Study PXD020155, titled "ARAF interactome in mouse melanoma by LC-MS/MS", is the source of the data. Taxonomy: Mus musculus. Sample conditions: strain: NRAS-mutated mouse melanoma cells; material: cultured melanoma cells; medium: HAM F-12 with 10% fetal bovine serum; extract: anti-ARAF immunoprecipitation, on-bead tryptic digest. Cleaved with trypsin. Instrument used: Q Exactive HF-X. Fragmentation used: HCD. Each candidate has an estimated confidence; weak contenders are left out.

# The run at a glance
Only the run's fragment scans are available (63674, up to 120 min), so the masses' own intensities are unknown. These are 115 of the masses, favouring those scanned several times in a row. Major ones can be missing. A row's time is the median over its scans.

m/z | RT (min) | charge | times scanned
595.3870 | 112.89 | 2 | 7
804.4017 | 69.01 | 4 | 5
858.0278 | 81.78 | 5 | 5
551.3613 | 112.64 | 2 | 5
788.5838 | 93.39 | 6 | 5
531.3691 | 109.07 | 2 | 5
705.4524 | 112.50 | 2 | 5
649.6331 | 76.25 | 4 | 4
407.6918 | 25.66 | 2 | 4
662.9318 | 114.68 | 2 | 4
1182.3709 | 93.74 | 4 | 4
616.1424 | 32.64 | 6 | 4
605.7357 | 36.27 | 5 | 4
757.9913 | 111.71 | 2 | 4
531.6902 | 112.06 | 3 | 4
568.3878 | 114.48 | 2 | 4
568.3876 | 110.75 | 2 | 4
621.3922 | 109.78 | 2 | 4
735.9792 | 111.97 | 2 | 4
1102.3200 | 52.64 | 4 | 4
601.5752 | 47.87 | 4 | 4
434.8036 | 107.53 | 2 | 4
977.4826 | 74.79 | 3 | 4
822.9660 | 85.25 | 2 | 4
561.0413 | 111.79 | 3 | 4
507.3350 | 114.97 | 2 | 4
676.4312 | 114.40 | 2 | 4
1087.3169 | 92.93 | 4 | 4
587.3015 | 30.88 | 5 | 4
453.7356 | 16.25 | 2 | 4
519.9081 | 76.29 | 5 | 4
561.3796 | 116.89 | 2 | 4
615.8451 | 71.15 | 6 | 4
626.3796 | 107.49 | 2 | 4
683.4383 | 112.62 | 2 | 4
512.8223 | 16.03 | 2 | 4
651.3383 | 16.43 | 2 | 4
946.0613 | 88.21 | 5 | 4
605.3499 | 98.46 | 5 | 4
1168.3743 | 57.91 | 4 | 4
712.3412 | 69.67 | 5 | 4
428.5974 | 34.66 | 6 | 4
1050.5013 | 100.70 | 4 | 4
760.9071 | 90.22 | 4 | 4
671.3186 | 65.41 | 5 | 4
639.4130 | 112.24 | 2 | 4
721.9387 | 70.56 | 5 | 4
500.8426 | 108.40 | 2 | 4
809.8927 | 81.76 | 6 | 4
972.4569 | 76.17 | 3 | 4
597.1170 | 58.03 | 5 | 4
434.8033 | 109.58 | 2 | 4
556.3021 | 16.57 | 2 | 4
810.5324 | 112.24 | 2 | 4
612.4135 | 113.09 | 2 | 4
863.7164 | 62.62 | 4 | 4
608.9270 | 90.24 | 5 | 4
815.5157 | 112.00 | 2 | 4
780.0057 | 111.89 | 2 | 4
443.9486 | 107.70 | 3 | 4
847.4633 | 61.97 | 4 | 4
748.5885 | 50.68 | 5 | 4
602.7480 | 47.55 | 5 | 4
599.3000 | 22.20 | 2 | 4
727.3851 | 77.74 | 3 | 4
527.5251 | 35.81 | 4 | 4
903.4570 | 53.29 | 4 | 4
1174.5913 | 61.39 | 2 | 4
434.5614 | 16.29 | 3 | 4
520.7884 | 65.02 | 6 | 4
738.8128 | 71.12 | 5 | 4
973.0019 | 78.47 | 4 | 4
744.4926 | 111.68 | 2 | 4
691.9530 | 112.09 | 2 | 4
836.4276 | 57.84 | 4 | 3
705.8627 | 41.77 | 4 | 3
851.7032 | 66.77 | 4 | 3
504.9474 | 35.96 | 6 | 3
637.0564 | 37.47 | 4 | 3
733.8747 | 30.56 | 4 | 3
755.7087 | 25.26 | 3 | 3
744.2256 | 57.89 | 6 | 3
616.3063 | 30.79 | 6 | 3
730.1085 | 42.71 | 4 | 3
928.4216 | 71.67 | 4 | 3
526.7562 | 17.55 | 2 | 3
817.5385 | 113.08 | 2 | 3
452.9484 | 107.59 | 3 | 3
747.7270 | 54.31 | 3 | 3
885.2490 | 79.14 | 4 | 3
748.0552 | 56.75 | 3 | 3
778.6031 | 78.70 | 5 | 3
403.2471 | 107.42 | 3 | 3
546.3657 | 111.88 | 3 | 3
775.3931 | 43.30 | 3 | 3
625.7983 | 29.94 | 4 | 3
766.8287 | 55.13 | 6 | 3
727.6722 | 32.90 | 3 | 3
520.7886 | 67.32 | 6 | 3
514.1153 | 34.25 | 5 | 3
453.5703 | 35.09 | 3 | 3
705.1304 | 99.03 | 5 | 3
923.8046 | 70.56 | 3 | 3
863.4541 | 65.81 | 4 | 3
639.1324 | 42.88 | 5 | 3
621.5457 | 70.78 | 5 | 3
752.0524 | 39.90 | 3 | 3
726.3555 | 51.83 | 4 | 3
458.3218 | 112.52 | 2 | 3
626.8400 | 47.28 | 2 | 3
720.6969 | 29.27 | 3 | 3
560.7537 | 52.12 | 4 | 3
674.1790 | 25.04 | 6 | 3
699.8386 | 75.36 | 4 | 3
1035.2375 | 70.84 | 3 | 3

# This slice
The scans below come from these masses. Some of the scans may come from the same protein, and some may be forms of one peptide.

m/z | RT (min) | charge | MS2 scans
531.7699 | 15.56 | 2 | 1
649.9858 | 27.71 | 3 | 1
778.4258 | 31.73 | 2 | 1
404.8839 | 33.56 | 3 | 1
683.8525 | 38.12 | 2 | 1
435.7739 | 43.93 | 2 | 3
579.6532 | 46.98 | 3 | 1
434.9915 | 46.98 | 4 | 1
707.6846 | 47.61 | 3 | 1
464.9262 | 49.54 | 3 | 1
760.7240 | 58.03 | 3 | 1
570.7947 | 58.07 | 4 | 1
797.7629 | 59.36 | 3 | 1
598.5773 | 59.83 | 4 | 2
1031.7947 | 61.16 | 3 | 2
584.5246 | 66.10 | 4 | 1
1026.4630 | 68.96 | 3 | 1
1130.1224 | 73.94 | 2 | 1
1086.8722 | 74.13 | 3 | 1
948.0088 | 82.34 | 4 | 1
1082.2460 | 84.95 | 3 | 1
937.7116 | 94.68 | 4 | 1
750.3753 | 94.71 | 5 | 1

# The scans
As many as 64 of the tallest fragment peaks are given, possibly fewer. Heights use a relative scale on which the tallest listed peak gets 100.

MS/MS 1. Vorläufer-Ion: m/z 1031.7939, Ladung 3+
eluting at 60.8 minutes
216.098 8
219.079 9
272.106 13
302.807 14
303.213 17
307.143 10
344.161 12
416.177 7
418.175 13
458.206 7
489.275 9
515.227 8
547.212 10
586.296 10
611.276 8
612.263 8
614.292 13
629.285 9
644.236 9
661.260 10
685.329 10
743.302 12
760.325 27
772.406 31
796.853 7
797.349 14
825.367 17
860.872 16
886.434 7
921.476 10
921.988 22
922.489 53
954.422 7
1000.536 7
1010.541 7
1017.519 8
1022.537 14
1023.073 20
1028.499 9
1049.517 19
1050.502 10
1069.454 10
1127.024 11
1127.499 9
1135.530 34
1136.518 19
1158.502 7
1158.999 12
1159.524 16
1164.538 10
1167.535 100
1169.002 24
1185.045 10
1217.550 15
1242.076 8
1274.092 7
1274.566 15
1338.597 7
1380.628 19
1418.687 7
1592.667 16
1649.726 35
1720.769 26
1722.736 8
Proposed sequence: MSAQENVPVM(+15.99)NGVAGPDSEDYNPWADRK
Match probability: 99%
Lower-ranked matches: none found
From: BAR/IMD domain-containing adapter protein 2 (Baiap2, Q8BKX1)
Matched peaks:
219.079 → b2
272.106 → b3-H2O
303.213 → y2
344.161 → internal PVM(+15.99)
416.177 → internal SAQE
418.175 → b4
458.206 → internal PVM(+15.99)N
489.275 → y4
515.227 → internal PVM(+15.99)NG
547.212 → b5
614.292 → internal PVM(+15.99)NGV
644.236 → b6-NH3
661.260 → b6
743.302 → b7-NH3
760.325 → b7
772.406 → y6
796.853 → y13 2+
825.367 → y14 2+
860.872 → y15 2+
1049.517 → y8
1069.454 → y19 2+
1135.530 → y21-CH4SO 2+
1158.502 → y21-H2O 2+
1158.999 → y21-NH3 2+
1164.538 → y9
1167.535 → y21 2+
1217.550 → b11
1242.076 → y23-CH4SO 2+
1274.092 → y23 2+
1274.566 → b12
1338.597 → y24 2+
1380.628 → y11
1592.667 → y13
1649.726 → y14
1720.769 → y15

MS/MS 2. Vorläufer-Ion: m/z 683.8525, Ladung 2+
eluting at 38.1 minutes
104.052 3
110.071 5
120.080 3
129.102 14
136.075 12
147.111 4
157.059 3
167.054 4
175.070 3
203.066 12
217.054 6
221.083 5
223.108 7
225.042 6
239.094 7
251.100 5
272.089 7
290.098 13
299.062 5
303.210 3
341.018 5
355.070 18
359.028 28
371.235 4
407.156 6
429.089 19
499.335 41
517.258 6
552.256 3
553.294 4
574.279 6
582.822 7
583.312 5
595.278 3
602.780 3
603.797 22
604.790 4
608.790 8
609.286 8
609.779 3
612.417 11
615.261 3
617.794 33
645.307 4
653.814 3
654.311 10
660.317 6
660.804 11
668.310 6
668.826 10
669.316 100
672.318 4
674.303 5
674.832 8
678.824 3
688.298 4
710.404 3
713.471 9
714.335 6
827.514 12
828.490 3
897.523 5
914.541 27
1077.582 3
Proposed sequence: SDSYSNTLPVRK
Match probability: 99%
Lower-ranked matches: none found
From: BAR/IMD domain-containing adapter protein 2 (Baiap2, Q8BKX1)
Matched peaks:
129.102 → y1-H2O
136.075 → immonium Y
147.111 → y1
175.070 → a2
203.066 → b2
272.089 → b3-H2O
290.098 → b3
303.210 → y2
499.335 → y4
582.822 → y10 2+
612.417 → y5
713.471 → y6
827.514 → y7
897.523 → y8-NH3
914.541 → y8

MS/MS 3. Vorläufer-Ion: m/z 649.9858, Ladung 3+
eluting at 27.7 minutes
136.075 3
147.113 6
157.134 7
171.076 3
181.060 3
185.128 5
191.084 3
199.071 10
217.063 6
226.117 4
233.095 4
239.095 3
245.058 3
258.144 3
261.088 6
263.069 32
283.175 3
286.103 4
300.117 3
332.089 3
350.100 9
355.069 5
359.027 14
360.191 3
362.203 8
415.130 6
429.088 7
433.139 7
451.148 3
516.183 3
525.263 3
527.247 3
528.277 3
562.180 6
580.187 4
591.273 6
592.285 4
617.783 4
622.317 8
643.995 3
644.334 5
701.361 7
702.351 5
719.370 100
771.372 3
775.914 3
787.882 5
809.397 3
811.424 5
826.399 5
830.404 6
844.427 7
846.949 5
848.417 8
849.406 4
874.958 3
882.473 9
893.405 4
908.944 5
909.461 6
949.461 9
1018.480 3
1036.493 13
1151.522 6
Proposed sequence: MEIYRPHKANAEEMTK
Match probability: 90%
Lower-ranked matches: none found
From: Histone deacetylase 1 (Hdac1, O09106)
Matched peaks:
136.075 → immonium Y
147.113 → y1
233.095 → a2
261.088 → b2
528.277 → b8 2+
787.882 → y13 2+
844.427 → y14 2+
893.405 → y8
908.944 → y15 2+
Apparently also in the isolation window: M(+15.99)DSTEPPYSQK (2+, m/z 649.78): b2 263.069, b3 350.100, y3 362.203, b4 451.148, y4 525.263, b5 580.187, y5 622.317, y6 719.370, y8 949.461, y9 1036.493

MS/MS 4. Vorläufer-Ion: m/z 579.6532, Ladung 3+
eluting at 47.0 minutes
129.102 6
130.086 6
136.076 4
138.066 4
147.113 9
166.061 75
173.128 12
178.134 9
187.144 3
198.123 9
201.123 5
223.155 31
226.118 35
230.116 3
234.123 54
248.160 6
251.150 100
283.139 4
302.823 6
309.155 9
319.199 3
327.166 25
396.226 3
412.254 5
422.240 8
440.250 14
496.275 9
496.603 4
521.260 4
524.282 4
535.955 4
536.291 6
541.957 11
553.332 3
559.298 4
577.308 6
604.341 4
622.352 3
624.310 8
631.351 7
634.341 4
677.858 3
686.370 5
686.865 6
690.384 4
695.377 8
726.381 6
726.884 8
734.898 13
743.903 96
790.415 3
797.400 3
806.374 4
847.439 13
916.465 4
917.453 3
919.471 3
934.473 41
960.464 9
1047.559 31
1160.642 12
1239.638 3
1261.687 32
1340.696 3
Proposed sequence: IHPQTIISGWREATK
Match probability: 99%
Lower-ranked matches: none found
From: T-complex protein 1 subunit beta (Cct2, P80314)
Matched peaks:
129.102 → y1-H2O
130.086 → y1-NH3
147.113 → y1
173.128 → internal IS-CO
198.123 → internal PQ-CO
201.123 → internal IS
223.155 → a2
226.118 → internal PQ
248.160 → y2
251.150 → b2
309.155 → internal PQT-H2O
319.199 → y3
327.166 → internal PQT
440.250 → internal PQTI
496.275 → y13 3+
524.282 → y9 2+
541.957 → y14 3+
553.332 → internal PQTII
559.298 → b5-H2O
577.308 → b5
604.341 → y5
631.351 → y11 2+
686.370 → y12-H2O 2+
686.865 → y12-NH3 2+
695.377 → y12 2+
734.898 → y13-H2O 2+
743.903 → y13 2+
790.415 → y6
847.439 → y7
916.465 → y8-H2O
917.453 → y8-NH3
934.473 → y8
1047.559 → y9
1160.642 → y10
1261.687 → y11

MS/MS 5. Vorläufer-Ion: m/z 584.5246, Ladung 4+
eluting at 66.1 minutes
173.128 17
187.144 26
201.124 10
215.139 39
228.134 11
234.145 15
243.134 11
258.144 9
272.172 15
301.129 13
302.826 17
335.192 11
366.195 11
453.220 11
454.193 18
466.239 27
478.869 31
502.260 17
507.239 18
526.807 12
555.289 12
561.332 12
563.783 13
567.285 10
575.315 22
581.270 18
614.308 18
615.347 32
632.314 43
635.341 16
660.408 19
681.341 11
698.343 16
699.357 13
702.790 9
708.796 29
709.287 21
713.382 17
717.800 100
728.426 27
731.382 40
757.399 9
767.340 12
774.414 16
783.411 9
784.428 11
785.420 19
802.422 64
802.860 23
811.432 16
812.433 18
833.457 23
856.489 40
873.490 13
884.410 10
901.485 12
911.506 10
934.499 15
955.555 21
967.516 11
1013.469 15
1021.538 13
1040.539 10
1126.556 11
Proposed sequence: QRPYSVAVPAFSQGLDDYGAR with a calcium ion in place of two protons (+37.947 Da); the site is not settled
Match probability: 40%
Lower-ranked matches: none found
From: BAR/IMD domain-containing adapter protein 2 (Baiap2, Q8BKX1), if the peptide is right
Matched peaks:
258.144 → internal SVA
366.195 → b6 2+
466.239 → y4
581.270 → y5
614.308 → b5-H2O
632.314 → b5
708.796 → y13-H2O 2+
709.287 → y13-NH3 2+
713.382 → b6-H2O
717.800 → y13 2+
731.382 → b6
767.340 → y14 2+
802.422 → b7
802.860 → y15 2+
873.490 → a8
901.485 → b8

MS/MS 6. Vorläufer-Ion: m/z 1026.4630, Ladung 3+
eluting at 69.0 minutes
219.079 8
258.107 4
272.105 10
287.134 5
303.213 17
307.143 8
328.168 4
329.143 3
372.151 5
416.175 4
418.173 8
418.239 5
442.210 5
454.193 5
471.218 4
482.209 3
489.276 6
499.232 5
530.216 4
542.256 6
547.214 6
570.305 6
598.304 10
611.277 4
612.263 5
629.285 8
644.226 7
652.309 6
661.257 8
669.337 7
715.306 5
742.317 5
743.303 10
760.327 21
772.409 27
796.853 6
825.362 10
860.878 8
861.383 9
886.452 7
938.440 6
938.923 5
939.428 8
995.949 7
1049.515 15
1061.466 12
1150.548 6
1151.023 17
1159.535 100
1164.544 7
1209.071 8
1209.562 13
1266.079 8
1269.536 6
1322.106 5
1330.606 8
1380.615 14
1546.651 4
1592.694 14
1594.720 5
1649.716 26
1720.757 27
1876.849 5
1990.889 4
Compared with scan 1, this peptide measures about 15.99 Da lighter. The peaks in common include scan 1's y9, y11, y13, y13 2+, y14, y14 2+, y15 and y15 2+. Moved by the same mass, divided by the ion's charge: that scan's y19 2+ to 1061.466, y21 2+ to 1159.535, y23 2+ to 1266.079, y24 2+ to 1330.606.
Proposed sequence: MSAQENVPVMNGVAGPDSEDYNPWADRK
Match probability: 99%
Lower-ranked matches: none found
From: BAR/IMD domain-containing adapter protein 2 (Baiap2, Q8BKX1)
Matched peaks:
219.079 → b2
258.107 → internal QE
272.105 → b3-H2O
287.134 → internal SAQ
303.213 → y2
328.168 → internal PVM
329.143 → internal AQE
372.151 → internal QEN
416.175 → internal SAQE
418.173 → b4
418.239 → y3
442.210 → internal PVMN
471.218 → internal QENV
489.276 → y4
499.232 → internal PVMNG
547.214 → b5
598.304 → internal PVMNGV
644.226 → b6-NH3
661.257 → b6
742.317 → b7-H2O
743.303 → b7-NH3
760.327 → b7
772.409 → y6
796.853 → y13 2+
825.362 → y14 2+
860.878 → y15 2+
861.383 → y15 2+ M+1
886.452 → y7
938.440 → b9-H2O
938.923 → y17 2+
939.428 → b9-NH3
995.949 → y18 2+
1049.515 → y8
1061.466 → y19 2+
1151.023 → y21-NH3 2+
1159.535 → y21 2+
1164.544 → y9
1209.071 → y22 2+
1266.079 → y23 2+
1322.106 → y24-NH3 2+
1330.606 → y24 2+
1380.615 → y11
1592.694 → y13
1649.716 → y14
1720.757 → y15
1876.849 → y17
1990.889 → y18

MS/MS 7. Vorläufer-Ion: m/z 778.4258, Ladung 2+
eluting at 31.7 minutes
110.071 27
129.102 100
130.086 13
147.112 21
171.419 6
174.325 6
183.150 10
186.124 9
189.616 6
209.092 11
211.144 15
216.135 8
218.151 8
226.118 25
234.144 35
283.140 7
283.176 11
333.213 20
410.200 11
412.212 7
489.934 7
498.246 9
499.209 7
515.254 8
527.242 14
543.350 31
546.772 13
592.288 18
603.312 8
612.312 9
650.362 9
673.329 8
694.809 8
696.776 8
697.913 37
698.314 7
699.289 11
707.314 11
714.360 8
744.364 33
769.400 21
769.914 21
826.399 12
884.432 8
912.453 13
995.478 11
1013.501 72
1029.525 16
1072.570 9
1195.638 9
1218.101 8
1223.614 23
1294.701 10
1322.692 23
Proposed sequence: REQTASAPATPLVSK
Match probability: 99%
Lower-ranked matches: none found
From: Cordon-bleu protein-like 1 (Cobll1, Q3UMF0)
Matched peaks:
129.102 → y1-H2O
130.086 → y1-NH3
147.112 → y1
183.150 → internal PL-CO
211.144 → internal PL
216.135 → y2-H2O
234.144 → y2
333.213 → y3
412.212 → b8-H2O 2+
498.246 → b10-H2O 2+
515.254 → b4
543.350 → y5
546.772 → b11-H2O 2+
603.312 → b12-H2O 2+
612.312 → b12 2+
673.329 → b6
744.364 → b7
769.914 → p-NH3 2+
912.453 → b9
995.478 → b10-H2O
1013.501 → b10
1294.701 → a13
1322.692 → b13

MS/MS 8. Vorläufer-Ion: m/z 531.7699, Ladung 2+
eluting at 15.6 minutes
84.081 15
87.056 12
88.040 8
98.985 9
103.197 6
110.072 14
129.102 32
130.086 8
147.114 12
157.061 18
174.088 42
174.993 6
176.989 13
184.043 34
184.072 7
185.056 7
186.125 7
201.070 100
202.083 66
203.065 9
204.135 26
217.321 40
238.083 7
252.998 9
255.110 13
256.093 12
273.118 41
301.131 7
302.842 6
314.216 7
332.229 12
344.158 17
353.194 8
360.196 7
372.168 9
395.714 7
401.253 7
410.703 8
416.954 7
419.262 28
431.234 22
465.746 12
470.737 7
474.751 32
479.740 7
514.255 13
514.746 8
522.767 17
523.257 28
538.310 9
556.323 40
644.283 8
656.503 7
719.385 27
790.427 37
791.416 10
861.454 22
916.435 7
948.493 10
Proposed sequence: NSAAYHSKGK
Match probability: 99%
Lower-ranked matches: none found
From: BAR/IMD domain-containing adapter protein 2 (Baiap2, Q8BKX1)
Matched peaks:
84.081 → immonium K-NH3
87.056 → a1
110.072 → immonium H
129.102 → y1-H2O
130.086 → y1-NH3
147.114 → y1
174.088 → a2
184.072 → b2-H2O
185.056 → b2-NH3
186.125 → y2-H2O
202.083 → b2
204.135 → y2
255.110 → b3-H2O
256.093 → b3-NH3
273.118 → b3
301.131 → internal YH
332.229 → y3
344.158 → b4
353.194 → internal HSK
360.196 → y6 2+
372.168 → internal AYH
395.714 → y7 2+
401.253 → y4-H2O
419.262 → y4
431.234 → y8 2+
465.746 → y9-H2O 2+
474.751 → y9 2+
522.767 → p-H2O 2+
523.257 → p-NH3 2+
538.310 → y5-H2O
556.323 → y5
644.283 → b6
719.385 → y6
790.427 → y7
861.454 → y8
916.435 → b9
948.493 → y9

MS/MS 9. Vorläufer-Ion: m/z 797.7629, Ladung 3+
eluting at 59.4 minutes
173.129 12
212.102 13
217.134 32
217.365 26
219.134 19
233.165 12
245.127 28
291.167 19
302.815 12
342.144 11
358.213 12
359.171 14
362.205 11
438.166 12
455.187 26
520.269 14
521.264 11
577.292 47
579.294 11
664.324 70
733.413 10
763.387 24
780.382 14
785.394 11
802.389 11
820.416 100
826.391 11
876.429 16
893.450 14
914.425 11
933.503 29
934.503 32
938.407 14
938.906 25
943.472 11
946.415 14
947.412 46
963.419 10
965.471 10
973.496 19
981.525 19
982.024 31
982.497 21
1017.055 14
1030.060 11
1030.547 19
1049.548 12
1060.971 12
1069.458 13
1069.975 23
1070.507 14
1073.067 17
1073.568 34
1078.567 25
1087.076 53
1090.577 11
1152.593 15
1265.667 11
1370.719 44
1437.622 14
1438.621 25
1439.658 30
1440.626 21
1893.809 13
Proposed sequence: NPFANVHLKPTVTNDRSAPLLS
Match probability: 90%
Lower-ranked matches: none found
From: BAR/IMD domain-containing adapter protein 2 (Baiap2, Q8BKX1)
Matched peaks:
212.102 → b2
219.134 → y2
342.144 → b3-NH3
359.171 → b3
780.382 → b7
876.429 → b8-NH3
893.450 → b8
973.496 → b18-NH3 2+
981.525 → y18 2+
982.024 → b18 2+
1017.055 → y19 2+
1030.547 → b19 2+
1073.568 → y10
1078.567 → b20-NH3 2+
1087.076 → b20 2+
1090.577 → y20 2+
1370.719 → y13

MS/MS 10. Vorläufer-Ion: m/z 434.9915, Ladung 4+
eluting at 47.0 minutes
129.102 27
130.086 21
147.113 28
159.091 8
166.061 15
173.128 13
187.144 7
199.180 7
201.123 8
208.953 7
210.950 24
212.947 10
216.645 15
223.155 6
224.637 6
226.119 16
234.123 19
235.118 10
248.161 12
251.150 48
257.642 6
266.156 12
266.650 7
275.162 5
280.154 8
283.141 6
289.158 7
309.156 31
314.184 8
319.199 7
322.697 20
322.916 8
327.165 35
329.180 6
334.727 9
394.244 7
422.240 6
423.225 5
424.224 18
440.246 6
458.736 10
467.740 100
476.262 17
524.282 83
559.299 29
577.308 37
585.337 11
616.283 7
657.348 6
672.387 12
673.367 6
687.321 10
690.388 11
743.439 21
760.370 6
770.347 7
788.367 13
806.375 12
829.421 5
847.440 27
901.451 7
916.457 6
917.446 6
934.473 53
The same neutral mass as scan 4, at another charge and at about the same time. The peaks in common include that scan's b2, b5, y1, y2, y3, y7, y8 and y9 2+.
Proposed sequence: IHPQTIISGWREATK
Match probability: 99%
Lower-ranked matches: none found
From: T-complex protein 1 subunit beta (Cct2, P80314)
Matched peaks:
129.102 → y1-H2O
130.086 → y1-NH3
147.113 → y1
159.091 → immonium W
173.128 → internal IS-CO
201.123 → internal IS
223.155 → a2
226.119 → internal PQ
235.118 → internal HP
248.161 → y2
251.150 → b2
280.154 → b5-H2O 2+
289.158 → b5 2+
309.156 → internal PQT-H2O
319.199 → y3
327.165 → internal PQT
424.224 → y7 2+
458.736 → y8-H2O 2+
467.740 → y8 2+
476.262 → b4
524.282 → y9 2+
559.299 → b5-H2O
577.308 → b5
672.387 → b6-H2O
673.367 → b6-NH3
690.388 → b6
847.440 → y7
916.457 → y8-H2O
917.446 → y8-NH3
934.473 → y8

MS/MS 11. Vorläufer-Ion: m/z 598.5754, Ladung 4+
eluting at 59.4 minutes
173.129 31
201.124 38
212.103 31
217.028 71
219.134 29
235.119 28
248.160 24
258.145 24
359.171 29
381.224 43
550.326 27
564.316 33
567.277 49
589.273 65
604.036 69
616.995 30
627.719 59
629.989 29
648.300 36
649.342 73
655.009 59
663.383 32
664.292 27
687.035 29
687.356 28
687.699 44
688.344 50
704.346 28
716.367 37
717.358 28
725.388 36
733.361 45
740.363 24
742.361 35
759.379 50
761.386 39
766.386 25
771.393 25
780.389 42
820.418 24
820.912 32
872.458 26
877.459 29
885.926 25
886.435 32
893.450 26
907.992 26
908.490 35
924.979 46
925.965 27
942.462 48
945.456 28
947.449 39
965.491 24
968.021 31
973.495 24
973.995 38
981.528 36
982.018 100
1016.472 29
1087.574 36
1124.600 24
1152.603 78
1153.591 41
Same neutral mass as scan 9, in a different charge state and at about the same time. The peaks in common include that scan's b2, b3, b7, b8, b18 2+, y2 and y18 2+.
Proposed sequence: NPFANVHLKPTVTNDRSAPLLS
Match probability: 90%
Lower-ranked matches: none found
From: BAR/IMD domain-containing adapter protein 2 (Baiap2, Q8BKX1)
Matched peaks:
201.124 → y2-H2O
212.103 → b2
219.134 → y2
359.171 → b3
655.009 → b18 3+
687.356 → b19 3+
780.389 → b7
893.450 → b8
973.495 → b18-NH3 2+
973.995 → b18-NH3 2+ M+1
981.528 → y18 2+
982.018 → b18 2+

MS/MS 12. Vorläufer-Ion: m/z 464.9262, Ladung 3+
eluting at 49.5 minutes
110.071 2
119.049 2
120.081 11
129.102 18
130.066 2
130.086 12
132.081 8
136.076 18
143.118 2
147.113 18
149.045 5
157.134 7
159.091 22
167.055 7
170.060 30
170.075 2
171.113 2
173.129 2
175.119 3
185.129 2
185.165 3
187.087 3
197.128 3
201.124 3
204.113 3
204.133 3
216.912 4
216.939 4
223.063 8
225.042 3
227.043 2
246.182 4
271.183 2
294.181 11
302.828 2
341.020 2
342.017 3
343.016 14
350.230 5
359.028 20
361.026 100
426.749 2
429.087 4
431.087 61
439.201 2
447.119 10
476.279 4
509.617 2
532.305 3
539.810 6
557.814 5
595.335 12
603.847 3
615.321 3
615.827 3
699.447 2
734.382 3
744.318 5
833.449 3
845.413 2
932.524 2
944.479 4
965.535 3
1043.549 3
Proposed sequence: WQLAYRTEVVK
Match probability: 99%
Lower-ranked matches: none found
From: Copine-1 (Cpne1, Q8C166)
Matched peaks:
129.102 → y1-H2O
130.086 → y1-NH3
136.076 → immonium Y
147.113 → y1
159.091 → immonium W
173.129 → y3 2+
246.182 → y2
595.335 → y10-NH3 2+
603.847 → y10 2+
615.321 → b10-NH3 2+
615.827 → b10-NH3 2+ M+1
965.535 → y8

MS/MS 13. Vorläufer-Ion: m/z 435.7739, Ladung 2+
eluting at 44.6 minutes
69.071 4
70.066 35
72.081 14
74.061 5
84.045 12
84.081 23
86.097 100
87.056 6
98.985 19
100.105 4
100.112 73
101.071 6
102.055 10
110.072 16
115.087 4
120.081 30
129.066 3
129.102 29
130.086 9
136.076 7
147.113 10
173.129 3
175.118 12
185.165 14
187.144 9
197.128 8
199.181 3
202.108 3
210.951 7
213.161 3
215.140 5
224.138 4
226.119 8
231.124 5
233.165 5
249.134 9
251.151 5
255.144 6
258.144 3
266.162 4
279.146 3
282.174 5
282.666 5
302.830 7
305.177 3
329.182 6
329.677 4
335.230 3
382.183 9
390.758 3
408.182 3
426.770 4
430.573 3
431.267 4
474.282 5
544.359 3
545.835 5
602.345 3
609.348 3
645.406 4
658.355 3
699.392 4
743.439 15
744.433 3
Proposed sequence: unidentified

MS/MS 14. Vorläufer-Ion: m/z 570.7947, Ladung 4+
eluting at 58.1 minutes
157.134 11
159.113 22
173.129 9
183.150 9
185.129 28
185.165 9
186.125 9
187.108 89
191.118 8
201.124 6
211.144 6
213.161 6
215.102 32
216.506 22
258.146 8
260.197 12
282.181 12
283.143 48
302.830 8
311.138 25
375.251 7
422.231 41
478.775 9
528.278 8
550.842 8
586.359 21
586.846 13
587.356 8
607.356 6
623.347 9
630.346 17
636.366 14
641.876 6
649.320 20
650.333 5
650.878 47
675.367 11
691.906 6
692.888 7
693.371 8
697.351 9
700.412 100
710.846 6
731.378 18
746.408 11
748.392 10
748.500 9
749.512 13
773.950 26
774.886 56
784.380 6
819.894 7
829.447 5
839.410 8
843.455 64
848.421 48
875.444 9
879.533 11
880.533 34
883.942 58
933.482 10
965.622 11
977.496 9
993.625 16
Proposed sequence: DVLSVAFSSDNRQIVSGSRDK
Match probability: 90%
Lower-ranked matches: none found
From: Small ribosomal subunit protein RACK1 (Rack1, P68040)
Matched peaks:
187.108 → a2
215.102 → b2
258.146 → internal SVA
422.231 → y8-H2O 2+
630.346 → y11 2+
649.320 → y6
731.378 → y13 2+
748.392 → y7
774.886 → y14 2+
839.410 → y15-H2O 2+
843.455 → y8-H2O
848.421 → y15 2+
875.444 → y16-NH3 2+
883.942 → y16 2+
933.482 → y17 2+

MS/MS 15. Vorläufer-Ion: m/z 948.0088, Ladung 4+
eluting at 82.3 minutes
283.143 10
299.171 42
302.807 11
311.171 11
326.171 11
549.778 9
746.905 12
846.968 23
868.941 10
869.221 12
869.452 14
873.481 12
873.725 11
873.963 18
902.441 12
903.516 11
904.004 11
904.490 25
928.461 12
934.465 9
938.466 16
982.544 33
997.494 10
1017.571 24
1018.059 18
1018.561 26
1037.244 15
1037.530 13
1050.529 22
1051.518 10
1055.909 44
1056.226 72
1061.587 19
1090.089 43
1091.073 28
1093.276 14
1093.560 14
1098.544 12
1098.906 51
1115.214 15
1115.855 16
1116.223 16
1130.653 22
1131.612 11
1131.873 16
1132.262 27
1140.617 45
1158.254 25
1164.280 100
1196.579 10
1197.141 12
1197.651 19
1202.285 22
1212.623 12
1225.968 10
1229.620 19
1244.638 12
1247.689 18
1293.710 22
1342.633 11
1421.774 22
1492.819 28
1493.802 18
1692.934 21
Proposed sequence: IANPVEGSSGRQVTITGSAASISLAQYLINARLSSEK
Match probability: 99%
Lower-ranked matches: none found
From: Poly(rC)-binding protein 1 (Pcbp1, P60335)
Matched peaks:
283.143 → internal ANP
299.171 → b3
311.171 → internal NPV
326.171 → internal PVE
746.905 → y13 2+
846.968 → y15 2+
868.941 → b18-H2O 2+
869.452 → b18-NH3 2+
903.516 → y16 2+
904.490 → y8
982.544 → y18 2+
1017.571 → y9
1018.059 → y19 2+
1018.561 → y19 2+ M+1
1050.529 → b11-H2O
1051.518 → b11-NH3
1055.909 → y31 3+
1061.587 → y20 2+
1090.089 → y21 2+
1098.906 → y32 3+
1130.653 → y10
1131.612 → y22-H2O 2+
1140.617 → y22 2+
1164.280 → y34 3+
1196.579 → b12
1197.141 → y23 2+
1197.651 → y23 2+ M+1
1202.285 → y35 3+
1225.968 → y36 3+
1247.689 → y24 2+
1293.710 → y11
1421.774 → y12
1492.819 → y13
1692.934 → y15

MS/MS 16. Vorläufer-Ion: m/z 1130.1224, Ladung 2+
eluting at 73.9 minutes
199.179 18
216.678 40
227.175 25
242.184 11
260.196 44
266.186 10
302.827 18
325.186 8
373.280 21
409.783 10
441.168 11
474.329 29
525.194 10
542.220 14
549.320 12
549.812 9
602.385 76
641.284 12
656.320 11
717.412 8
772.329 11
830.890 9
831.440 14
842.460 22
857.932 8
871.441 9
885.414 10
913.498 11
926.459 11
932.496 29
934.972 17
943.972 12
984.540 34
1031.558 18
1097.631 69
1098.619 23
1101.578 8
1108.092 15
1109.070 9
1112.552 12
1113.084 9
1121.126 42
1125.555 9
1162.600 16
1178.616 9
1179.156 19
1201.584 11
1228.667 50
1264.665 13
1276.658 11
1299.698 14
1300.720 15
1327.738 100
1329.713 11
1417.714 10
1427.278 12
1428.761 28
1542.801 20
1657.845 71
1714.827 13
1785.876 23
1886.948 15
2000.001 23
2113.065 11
Proposed sequence: ILLSSGRDAALMVTNDGATILK
Match probability: 99%
Lower-ranked matches: none found
From: T-complex protein 1 subunit beta (Cct2, P80314)
Matched peaks:
199.179 → a2
227.175 → b2
242.184 → y2-H2O
260.196 → y2
373.280 → y3
474.329 → y4
549.320 → b11 2+
602.385 → y6
717.412 → y7
831.440 → y8
842.460 → b8
857.932 → b17 2+
913.498 → b9
932.496 → y9
934.972 → b19-H2O 2+
943.972 → b19 2+
984.540 → b10
1031.558 → y10
1097.631 → b11
1121.126 → p-H2O 2+
1162.600 → y11
1228.667 → b12
1327.738 → b13
1329.713 → y13-NH3
1428.761 → b14
1542.801 → b15
1657.845 → b16
1785.876 → b18
1886.948 → b19
2000.001 → b20

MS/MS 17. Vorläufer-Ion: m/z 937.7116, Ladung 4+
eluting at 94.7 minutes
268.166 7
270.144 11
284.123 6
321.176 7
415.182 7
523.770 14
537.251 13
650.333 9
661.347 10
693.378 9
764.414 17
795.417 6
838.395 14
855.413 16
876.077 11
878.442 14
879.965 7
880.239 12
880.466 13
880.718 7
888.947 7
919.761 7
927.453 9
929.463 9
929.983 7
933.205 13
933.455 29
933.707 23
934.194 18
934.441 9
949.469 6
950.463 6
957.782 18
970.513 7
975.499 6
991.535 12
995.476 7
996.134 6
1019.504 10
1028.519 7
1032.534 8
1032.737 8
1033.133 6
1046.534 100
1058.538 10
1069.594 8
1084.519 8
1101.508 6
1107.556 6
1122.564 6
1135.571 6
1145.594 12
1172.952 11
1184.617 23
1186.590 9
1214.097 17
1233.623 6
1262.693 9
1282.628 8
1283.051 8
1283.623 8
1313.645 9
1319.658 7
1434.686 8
Proposed sequence: AAREALLSSAVDHGSDEARFWQDLMNIAGTTLSSK
Match probability: 90%
Lower-ranked matches: none found
From: T-complex protein 1 subunit beta (Cct2, P80314)
Matched peaks:
321.176 → y3
661.347 → b13 2+
693.378 → y7
764.414 → y8
838.395 → b23 3+
855.413 → b17 2+
876.077 → b24 3+
919.761 → b25 3+
933.205 → p-H2O 4+
933.455 → p-NH3 4+
933.707 → p-NH3 4+ M+1
950.463 → y26 3+
957.782 → b26 3+
970.513 → b10
975.499 → y17-H2O 2+
991.535 → y10
995.476 → b27 3+
1069.594 → b11
1107.556 → y31 3+
1122.564 → y11
1135.571 → b21 2+
1184.617 → b12
1214.097 → y22 2+
1282.628 → y23 2+
1313.645 → b24 2+

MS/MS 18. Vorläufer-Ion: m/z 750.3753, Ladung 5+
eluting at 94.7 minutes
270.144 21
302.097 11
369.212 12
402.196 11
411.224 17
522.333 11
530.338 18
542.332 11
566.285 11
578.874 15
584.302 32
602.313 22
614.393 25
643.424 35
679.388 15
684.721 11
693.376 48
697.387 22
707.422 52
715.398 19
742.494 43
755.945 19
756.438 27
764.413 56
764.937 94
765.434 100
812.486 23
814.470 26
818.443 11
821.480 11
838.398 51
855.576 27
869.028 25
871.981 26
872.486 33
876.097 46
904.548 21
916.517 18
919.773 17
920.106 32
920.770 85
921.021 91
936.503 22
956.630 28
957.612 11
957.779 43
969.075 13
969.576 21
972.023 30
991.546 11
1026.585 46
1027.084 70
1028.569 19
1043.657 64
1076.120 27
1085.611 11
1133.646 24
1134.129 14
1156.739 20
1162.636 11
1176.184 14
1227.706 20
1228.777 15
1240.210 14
Same neutral mass as scan 17, in a different charge state and at about the same time. Shared peaks include scan 17's b23 3+, b24 3+, b25 3+, b26 3+, y7, y8 and y10.
Proposed sequence: AAREALLSSAVDHGSDEARFWQDLMNIAGTTLSSK
Match probability: 60%
Lower-ranked matches: none found
From: T-complex protein 1 subunit beta (Cct2, P80314), if the peptide is right
Matched peaks:
584.302 → b12-NH3 2+
693.376 → y7
707.422 → b7-H2O
764.413 → y8
838.398 → b23 3+
876.097 → b24 3+
919.773 → b25 3+
920.106 → b25 3+ M+1
957.779 → b26 3+
991.546 → y10

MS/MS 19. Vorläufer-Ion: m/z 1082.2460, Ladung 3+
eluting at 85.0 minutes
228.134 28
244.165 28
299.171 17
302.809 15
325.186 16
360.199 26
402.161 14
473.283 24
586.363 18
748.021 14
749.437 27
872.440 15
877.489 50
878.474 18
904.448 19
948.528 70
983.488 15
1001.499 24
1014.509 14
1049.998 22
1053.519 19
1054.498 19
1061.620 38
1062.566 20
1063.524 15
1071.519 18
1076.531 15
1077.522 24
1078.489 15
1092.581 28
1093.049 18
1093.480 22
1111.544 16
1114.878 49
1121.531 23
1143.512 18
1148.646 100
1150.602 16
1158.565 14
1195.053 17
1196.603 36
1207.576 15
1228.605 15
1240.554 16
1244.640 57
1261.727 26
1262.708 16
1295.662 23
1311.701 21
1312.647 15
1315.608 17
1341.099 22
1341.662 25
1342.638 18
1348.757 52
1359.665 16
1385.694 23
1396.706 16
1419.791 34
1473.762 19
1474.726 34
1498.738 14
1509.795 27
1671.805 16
Against scan 15, the neutral mass is about 544.29 Da lighter. The peaks in common include that scan's b3 and b12. Moved by the same mass: scan 15's y8 to 360.199 (y3 here), y9 to 473.283 (y4 here), y10 to 586.363 (y5 here), y11 to 749.437 (y6 here), y12 to 877.489 (y7 here).
Proposed sequence: IANPVEGSSGRQVTITGSAASISLAQYLINAR
Match probability: 98%
Lower-ranked matches: none found
From: Poly(rC)-binding protein 1 (Pcbp1, P60335)
Matched peaks:
228.134 → internal QV
299.171 → b3
360.199 → y3
473.283 → y4
586.363 → y5
749.437 → y6
877.489 → y7
948.528 → y8
983.488 → b21-H2O 2+
1061.620 → y9
1092.581 → b23 2+
1148.646 → y10
1196.603 → b12
1261.727 → y11
1295.662 → b13
1348.757 → y12
1396.706 → b14
1419.791 → y13
1473.762 → y29 2+
1509.795 → b15

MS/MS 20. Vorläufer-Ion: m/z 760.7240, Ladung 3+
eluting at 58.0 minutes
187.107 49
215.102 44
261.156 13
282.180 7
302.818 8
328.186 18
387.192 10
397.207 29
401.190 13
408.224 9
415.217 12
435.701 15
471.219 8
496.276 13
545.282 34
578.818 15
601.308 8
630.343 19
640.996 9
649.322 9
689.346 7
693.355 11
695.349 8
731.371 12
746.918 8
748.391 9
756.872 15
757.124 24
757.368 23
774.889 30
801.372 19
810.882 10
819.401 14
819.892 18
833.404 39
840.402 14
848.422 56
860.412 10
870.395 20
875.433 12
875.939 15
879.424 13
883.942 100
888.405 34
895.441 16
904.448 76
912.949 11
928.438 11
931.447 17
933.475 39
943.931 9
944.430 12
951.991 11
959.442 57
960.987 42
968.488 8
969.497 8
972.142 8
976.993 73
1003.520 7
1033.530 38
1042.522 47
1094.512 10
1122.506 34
The same neutral mass as scan 14, in a different charge state and at about the same time. The peaks in common include that scan's y6, y7, y11 2+, y13 2+, y14 2+, y15 2+, y16 2+ and y17 2+.
Proposed sequence: DVLSVAFSSDNRQIVSGSRDK
Match probability: 99%
Lower-ranked matches: none found
From: Small ribosomal subunit protein RACK1 (Rack1, P68040)
Matched peaks:
187.107 → a2
215.102 → b2
328.186 → b3
397.207 → b4-H2O
415.217 → b4
496.276 → b5-H2O
630.343 → y11 2+
649.322 → y6
731.371 → y13 2+
748.391 → y7
774.889 → y14 2+
848.422 → y15 2+
875.433 → y16-NH3 2+
875.939 → y16-NH3 2+ M+1
883.942 → y16 2+
933.475 → y17 2+
976.993 → y18 2+
1033.530 → y19 2+

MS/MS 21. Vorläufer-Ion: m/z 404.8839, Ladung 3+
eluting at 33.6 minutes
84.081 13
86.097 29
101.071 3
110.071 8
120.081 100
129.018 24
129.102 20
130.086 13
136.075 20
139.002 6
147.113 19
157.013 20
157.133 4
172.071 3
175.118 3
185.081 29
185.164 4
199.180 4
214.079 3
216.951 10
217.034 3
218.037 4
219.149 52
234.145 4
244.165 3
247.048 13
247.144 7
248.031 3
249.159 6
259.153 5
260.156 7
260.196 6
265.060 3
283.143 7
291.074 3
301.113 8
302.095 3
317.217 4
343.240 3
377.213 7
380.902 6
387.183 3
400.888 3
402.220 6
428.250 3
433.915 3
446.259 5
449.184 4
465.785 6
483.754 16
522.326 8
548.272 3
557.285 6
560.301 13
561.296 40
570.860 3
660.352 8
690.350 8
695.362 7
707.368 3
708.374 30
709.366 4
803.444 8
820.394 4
Proposed sequence: VFYIDRNASK
Match probability: 99%
Lower-ranked matches: none found
From: Lysine-rich nucleolar protein 1 (Knop1, Q9Z2Q2)
Matched peaks:
84.081 → immonium K-NH3
86.097 → immonium L/I
120.081 → immonium F
129.102 → y1-H2O
130.086 → y1-NH3
136.075 → immonium Y
147.113 → y1
219.149 → a2
234.145 → y2
247.144 → b2
402.220 → y7 2+
483.754 → y8 2+
548.272 → y9-H2O 2+
557.285 → y9 2+
690.350 → y6
803.444 → y7

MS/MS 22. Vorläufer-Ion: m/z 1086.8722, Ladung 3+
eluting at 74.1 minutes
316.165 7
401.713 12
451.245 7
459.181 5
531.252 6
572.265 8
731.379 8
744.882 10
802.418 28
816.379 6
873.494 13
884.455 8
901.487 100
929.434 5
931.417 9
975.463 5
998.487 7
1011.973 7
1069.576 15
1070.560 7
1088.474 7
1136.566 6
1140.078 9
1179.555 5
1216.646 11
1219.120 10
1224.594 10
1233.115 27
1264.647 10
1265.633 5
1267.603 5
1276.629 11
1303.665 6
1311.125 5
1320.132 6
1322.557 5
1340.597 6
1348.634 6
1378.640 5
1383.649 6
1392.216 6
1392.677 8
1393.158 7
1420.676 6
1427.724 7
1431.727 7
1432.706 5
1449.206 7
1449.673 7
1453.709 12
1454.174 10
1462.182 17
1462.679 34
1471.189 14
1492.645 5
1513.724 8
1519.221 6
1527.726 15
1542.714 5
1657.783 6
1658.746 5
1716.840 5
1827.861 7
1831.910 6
Proposed sequence: QRPYSVAVPAFSQGLDDYGARSVSSGSGTLVS
Match probability: 98%
Lower-ranked matches: none found
From: a variant or close relative of BAR/IMD domain-containing adapter protein 2 (Baiap2, Q8BKX1)
Matched peaks:
316.165 → internal PAF
401.713 → b7 2+
451.245 → b8 2+
531.252 → internal PAFSQ
731.379 → b6
744.882 → b14 2+
802.418 → b7
873.494 → a8
884.455 → b8-NH3
901.487 → b8
1069.576 → b10
1140.078 → b21 2+
1179.555 → y24 2+
1216.646 → b11
1224.594 → b23-NH3 2+
1233.115 → b23 2+
1264.647 → y14
1267.603 → b24-H2O 2+
1276.629 → b24 2+
1303.665 → b12
1311.125 → b25-H2O 2+
1320.132 → b25 2+
1348.634 → b26 2+
1383.649 → b27-NH3 2+
1420.676 → b28 2+
1427.724 → y15
1431.727 → b13
1462.182 → b29-H2O 2+
1462.679 → b29-NH3 2+
1471.189 → b29 2+
1519.221 → b30-NH3 2+
1527.726 → b30 2+
1542.714 → y16
1657.783 → y17
1716.840 → b16
1827.861 → y19
1831.910 → b17

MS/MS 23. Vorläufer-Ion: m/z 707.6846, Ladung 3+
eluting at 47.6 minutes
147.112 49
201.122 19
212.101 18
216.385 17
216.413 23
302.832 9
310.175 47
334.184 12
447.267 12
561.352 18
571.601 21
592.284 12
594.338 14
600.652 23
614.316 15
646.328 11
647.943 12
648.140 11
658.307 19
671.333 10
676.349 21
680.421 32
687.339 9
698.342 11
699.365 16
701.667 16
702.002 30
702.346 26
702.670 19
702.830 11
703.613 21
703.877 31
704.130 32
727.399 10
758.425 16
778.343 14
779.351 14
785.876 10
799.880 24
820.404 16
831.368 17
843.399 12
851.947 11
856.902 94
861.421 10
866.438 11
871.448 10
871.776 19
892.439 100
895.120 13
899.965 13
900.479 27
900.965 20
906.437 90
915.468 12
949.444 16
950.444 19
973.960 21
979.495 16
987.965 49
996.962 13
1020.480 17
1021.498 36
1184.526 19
Proposed sequence: (+42.01)-SLSRSEEMHRLTENVYK
Match probability: 90%
Lower-ranked matches: none found
From: BAR/IMD domain-containing adapter protein 2 (Baiap2, Q8BKX1)
Matched peaks:
147.112 → y1
310.175 → y2
702.002 → p-NH3 3+
702.346 → b6
799.880 → b13 2+
856.902 → b14 2+
906.437 → b15 2+
987.965 → b16 2+

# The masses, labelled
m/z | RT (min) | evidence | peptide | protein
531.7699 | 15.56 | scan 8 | NSAAYHSKGK | Baiap2
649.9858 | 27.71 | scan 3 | MEIYRPHKANAEEMTK | Hdac1
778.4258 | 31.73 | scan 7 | REQTASAPATPLVSK | Cobll1
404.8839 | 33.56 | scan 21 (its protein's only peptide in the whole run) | VFYIDRNASK | Knop1 (rests on one peptide)
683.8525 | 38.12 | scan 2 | SDSYSNTLPVRK | Baiap2
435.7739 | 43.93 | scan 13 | unassigned | -
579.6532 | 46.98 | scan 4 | IHPQTIISGWREATK | Cct2
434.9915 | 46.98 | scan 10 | IHPQTIISGWREATK | Cct2
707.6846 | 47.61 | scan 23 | (+42.01)-SLSRSEEMHRLTENVYK | Baiap2
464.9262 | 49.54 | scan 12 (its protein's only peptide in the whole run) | WQLAYRTEVVK | Cpne1 (rests on one peptide)
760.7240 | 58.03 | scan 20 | DVLSVAFSSDNRQIVSGSRDK | Rack1
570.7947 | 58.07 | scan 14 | DVLSVAFSSDNRQIVSGSRDK | Rack1
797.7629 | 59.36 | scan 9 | NPFANVHLKPTVTNDRSAPLLS | Baiap2
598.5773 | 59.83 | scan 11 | NPFANVHLKPTVTNDRSAPLLS | Baiap2
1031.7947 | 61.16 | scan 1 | MSAQENVPVM(+15.99)NGVAGPDSEDYNPWADRK | Baiap2
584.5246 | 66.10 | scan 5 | QRPYSVAVPAFSQGLDDYGAR plus a calcium ion in place of two protons (+37.947 Da), site not determined (only a guess) | Baiap2, if the peptide is right
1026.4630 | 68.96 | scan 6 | MSAQENVPVMNGVAGPDSEDYNPWADRK | Baiap2
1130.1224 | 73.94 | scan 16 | ILLSSGRDAALMVTNDGATILK | Cct2
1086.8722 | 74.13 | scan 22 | QRPYSVAVPAFSQGLDDYGARSVSSGSGTLVS | a variant or close relative of Baiap2
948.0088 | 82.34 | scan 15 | IANPVEGSSGRQVTITGSAASISLAQYLINARLSSEK | Pcbp1
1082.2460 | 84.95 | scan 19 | IANPVEGSSGRQVTITGSAASISLAQYLINAR | Pcbp1
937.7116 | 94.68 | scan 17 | AAREALLSSAVDHGSDEARFWQDLMNIAGTTLSSK | Cct2
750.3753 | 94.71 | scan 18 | AAREALLSSAVDHGSDEARFWQDLMNIAGTTLSSK (uncertain) | Cct2, if the peptide is right

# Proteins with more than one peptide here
- Scans 1, 2, 6, 8, 9, 11, 22 and 23: 6 peptides of BAR/IMD domain-containing adapter protein 2 (Baiap2, Q8BKX1) or of its close relatives. Scan 5 may belong here too.
- Scans 4, 10, 16 and 17: 3 peptides of T-complex protein 1 subunit beta (Cct2, P80314). These scans cover residues 51-72 and 121-170 of its 535 residues. Scan 18 may belong here too.
- Scans 15 and 19: 2 peptides of Poly(rC)-binding protein 1 (Pcbp1, P60335). These scans cover residues 315-351 of its 356 residues.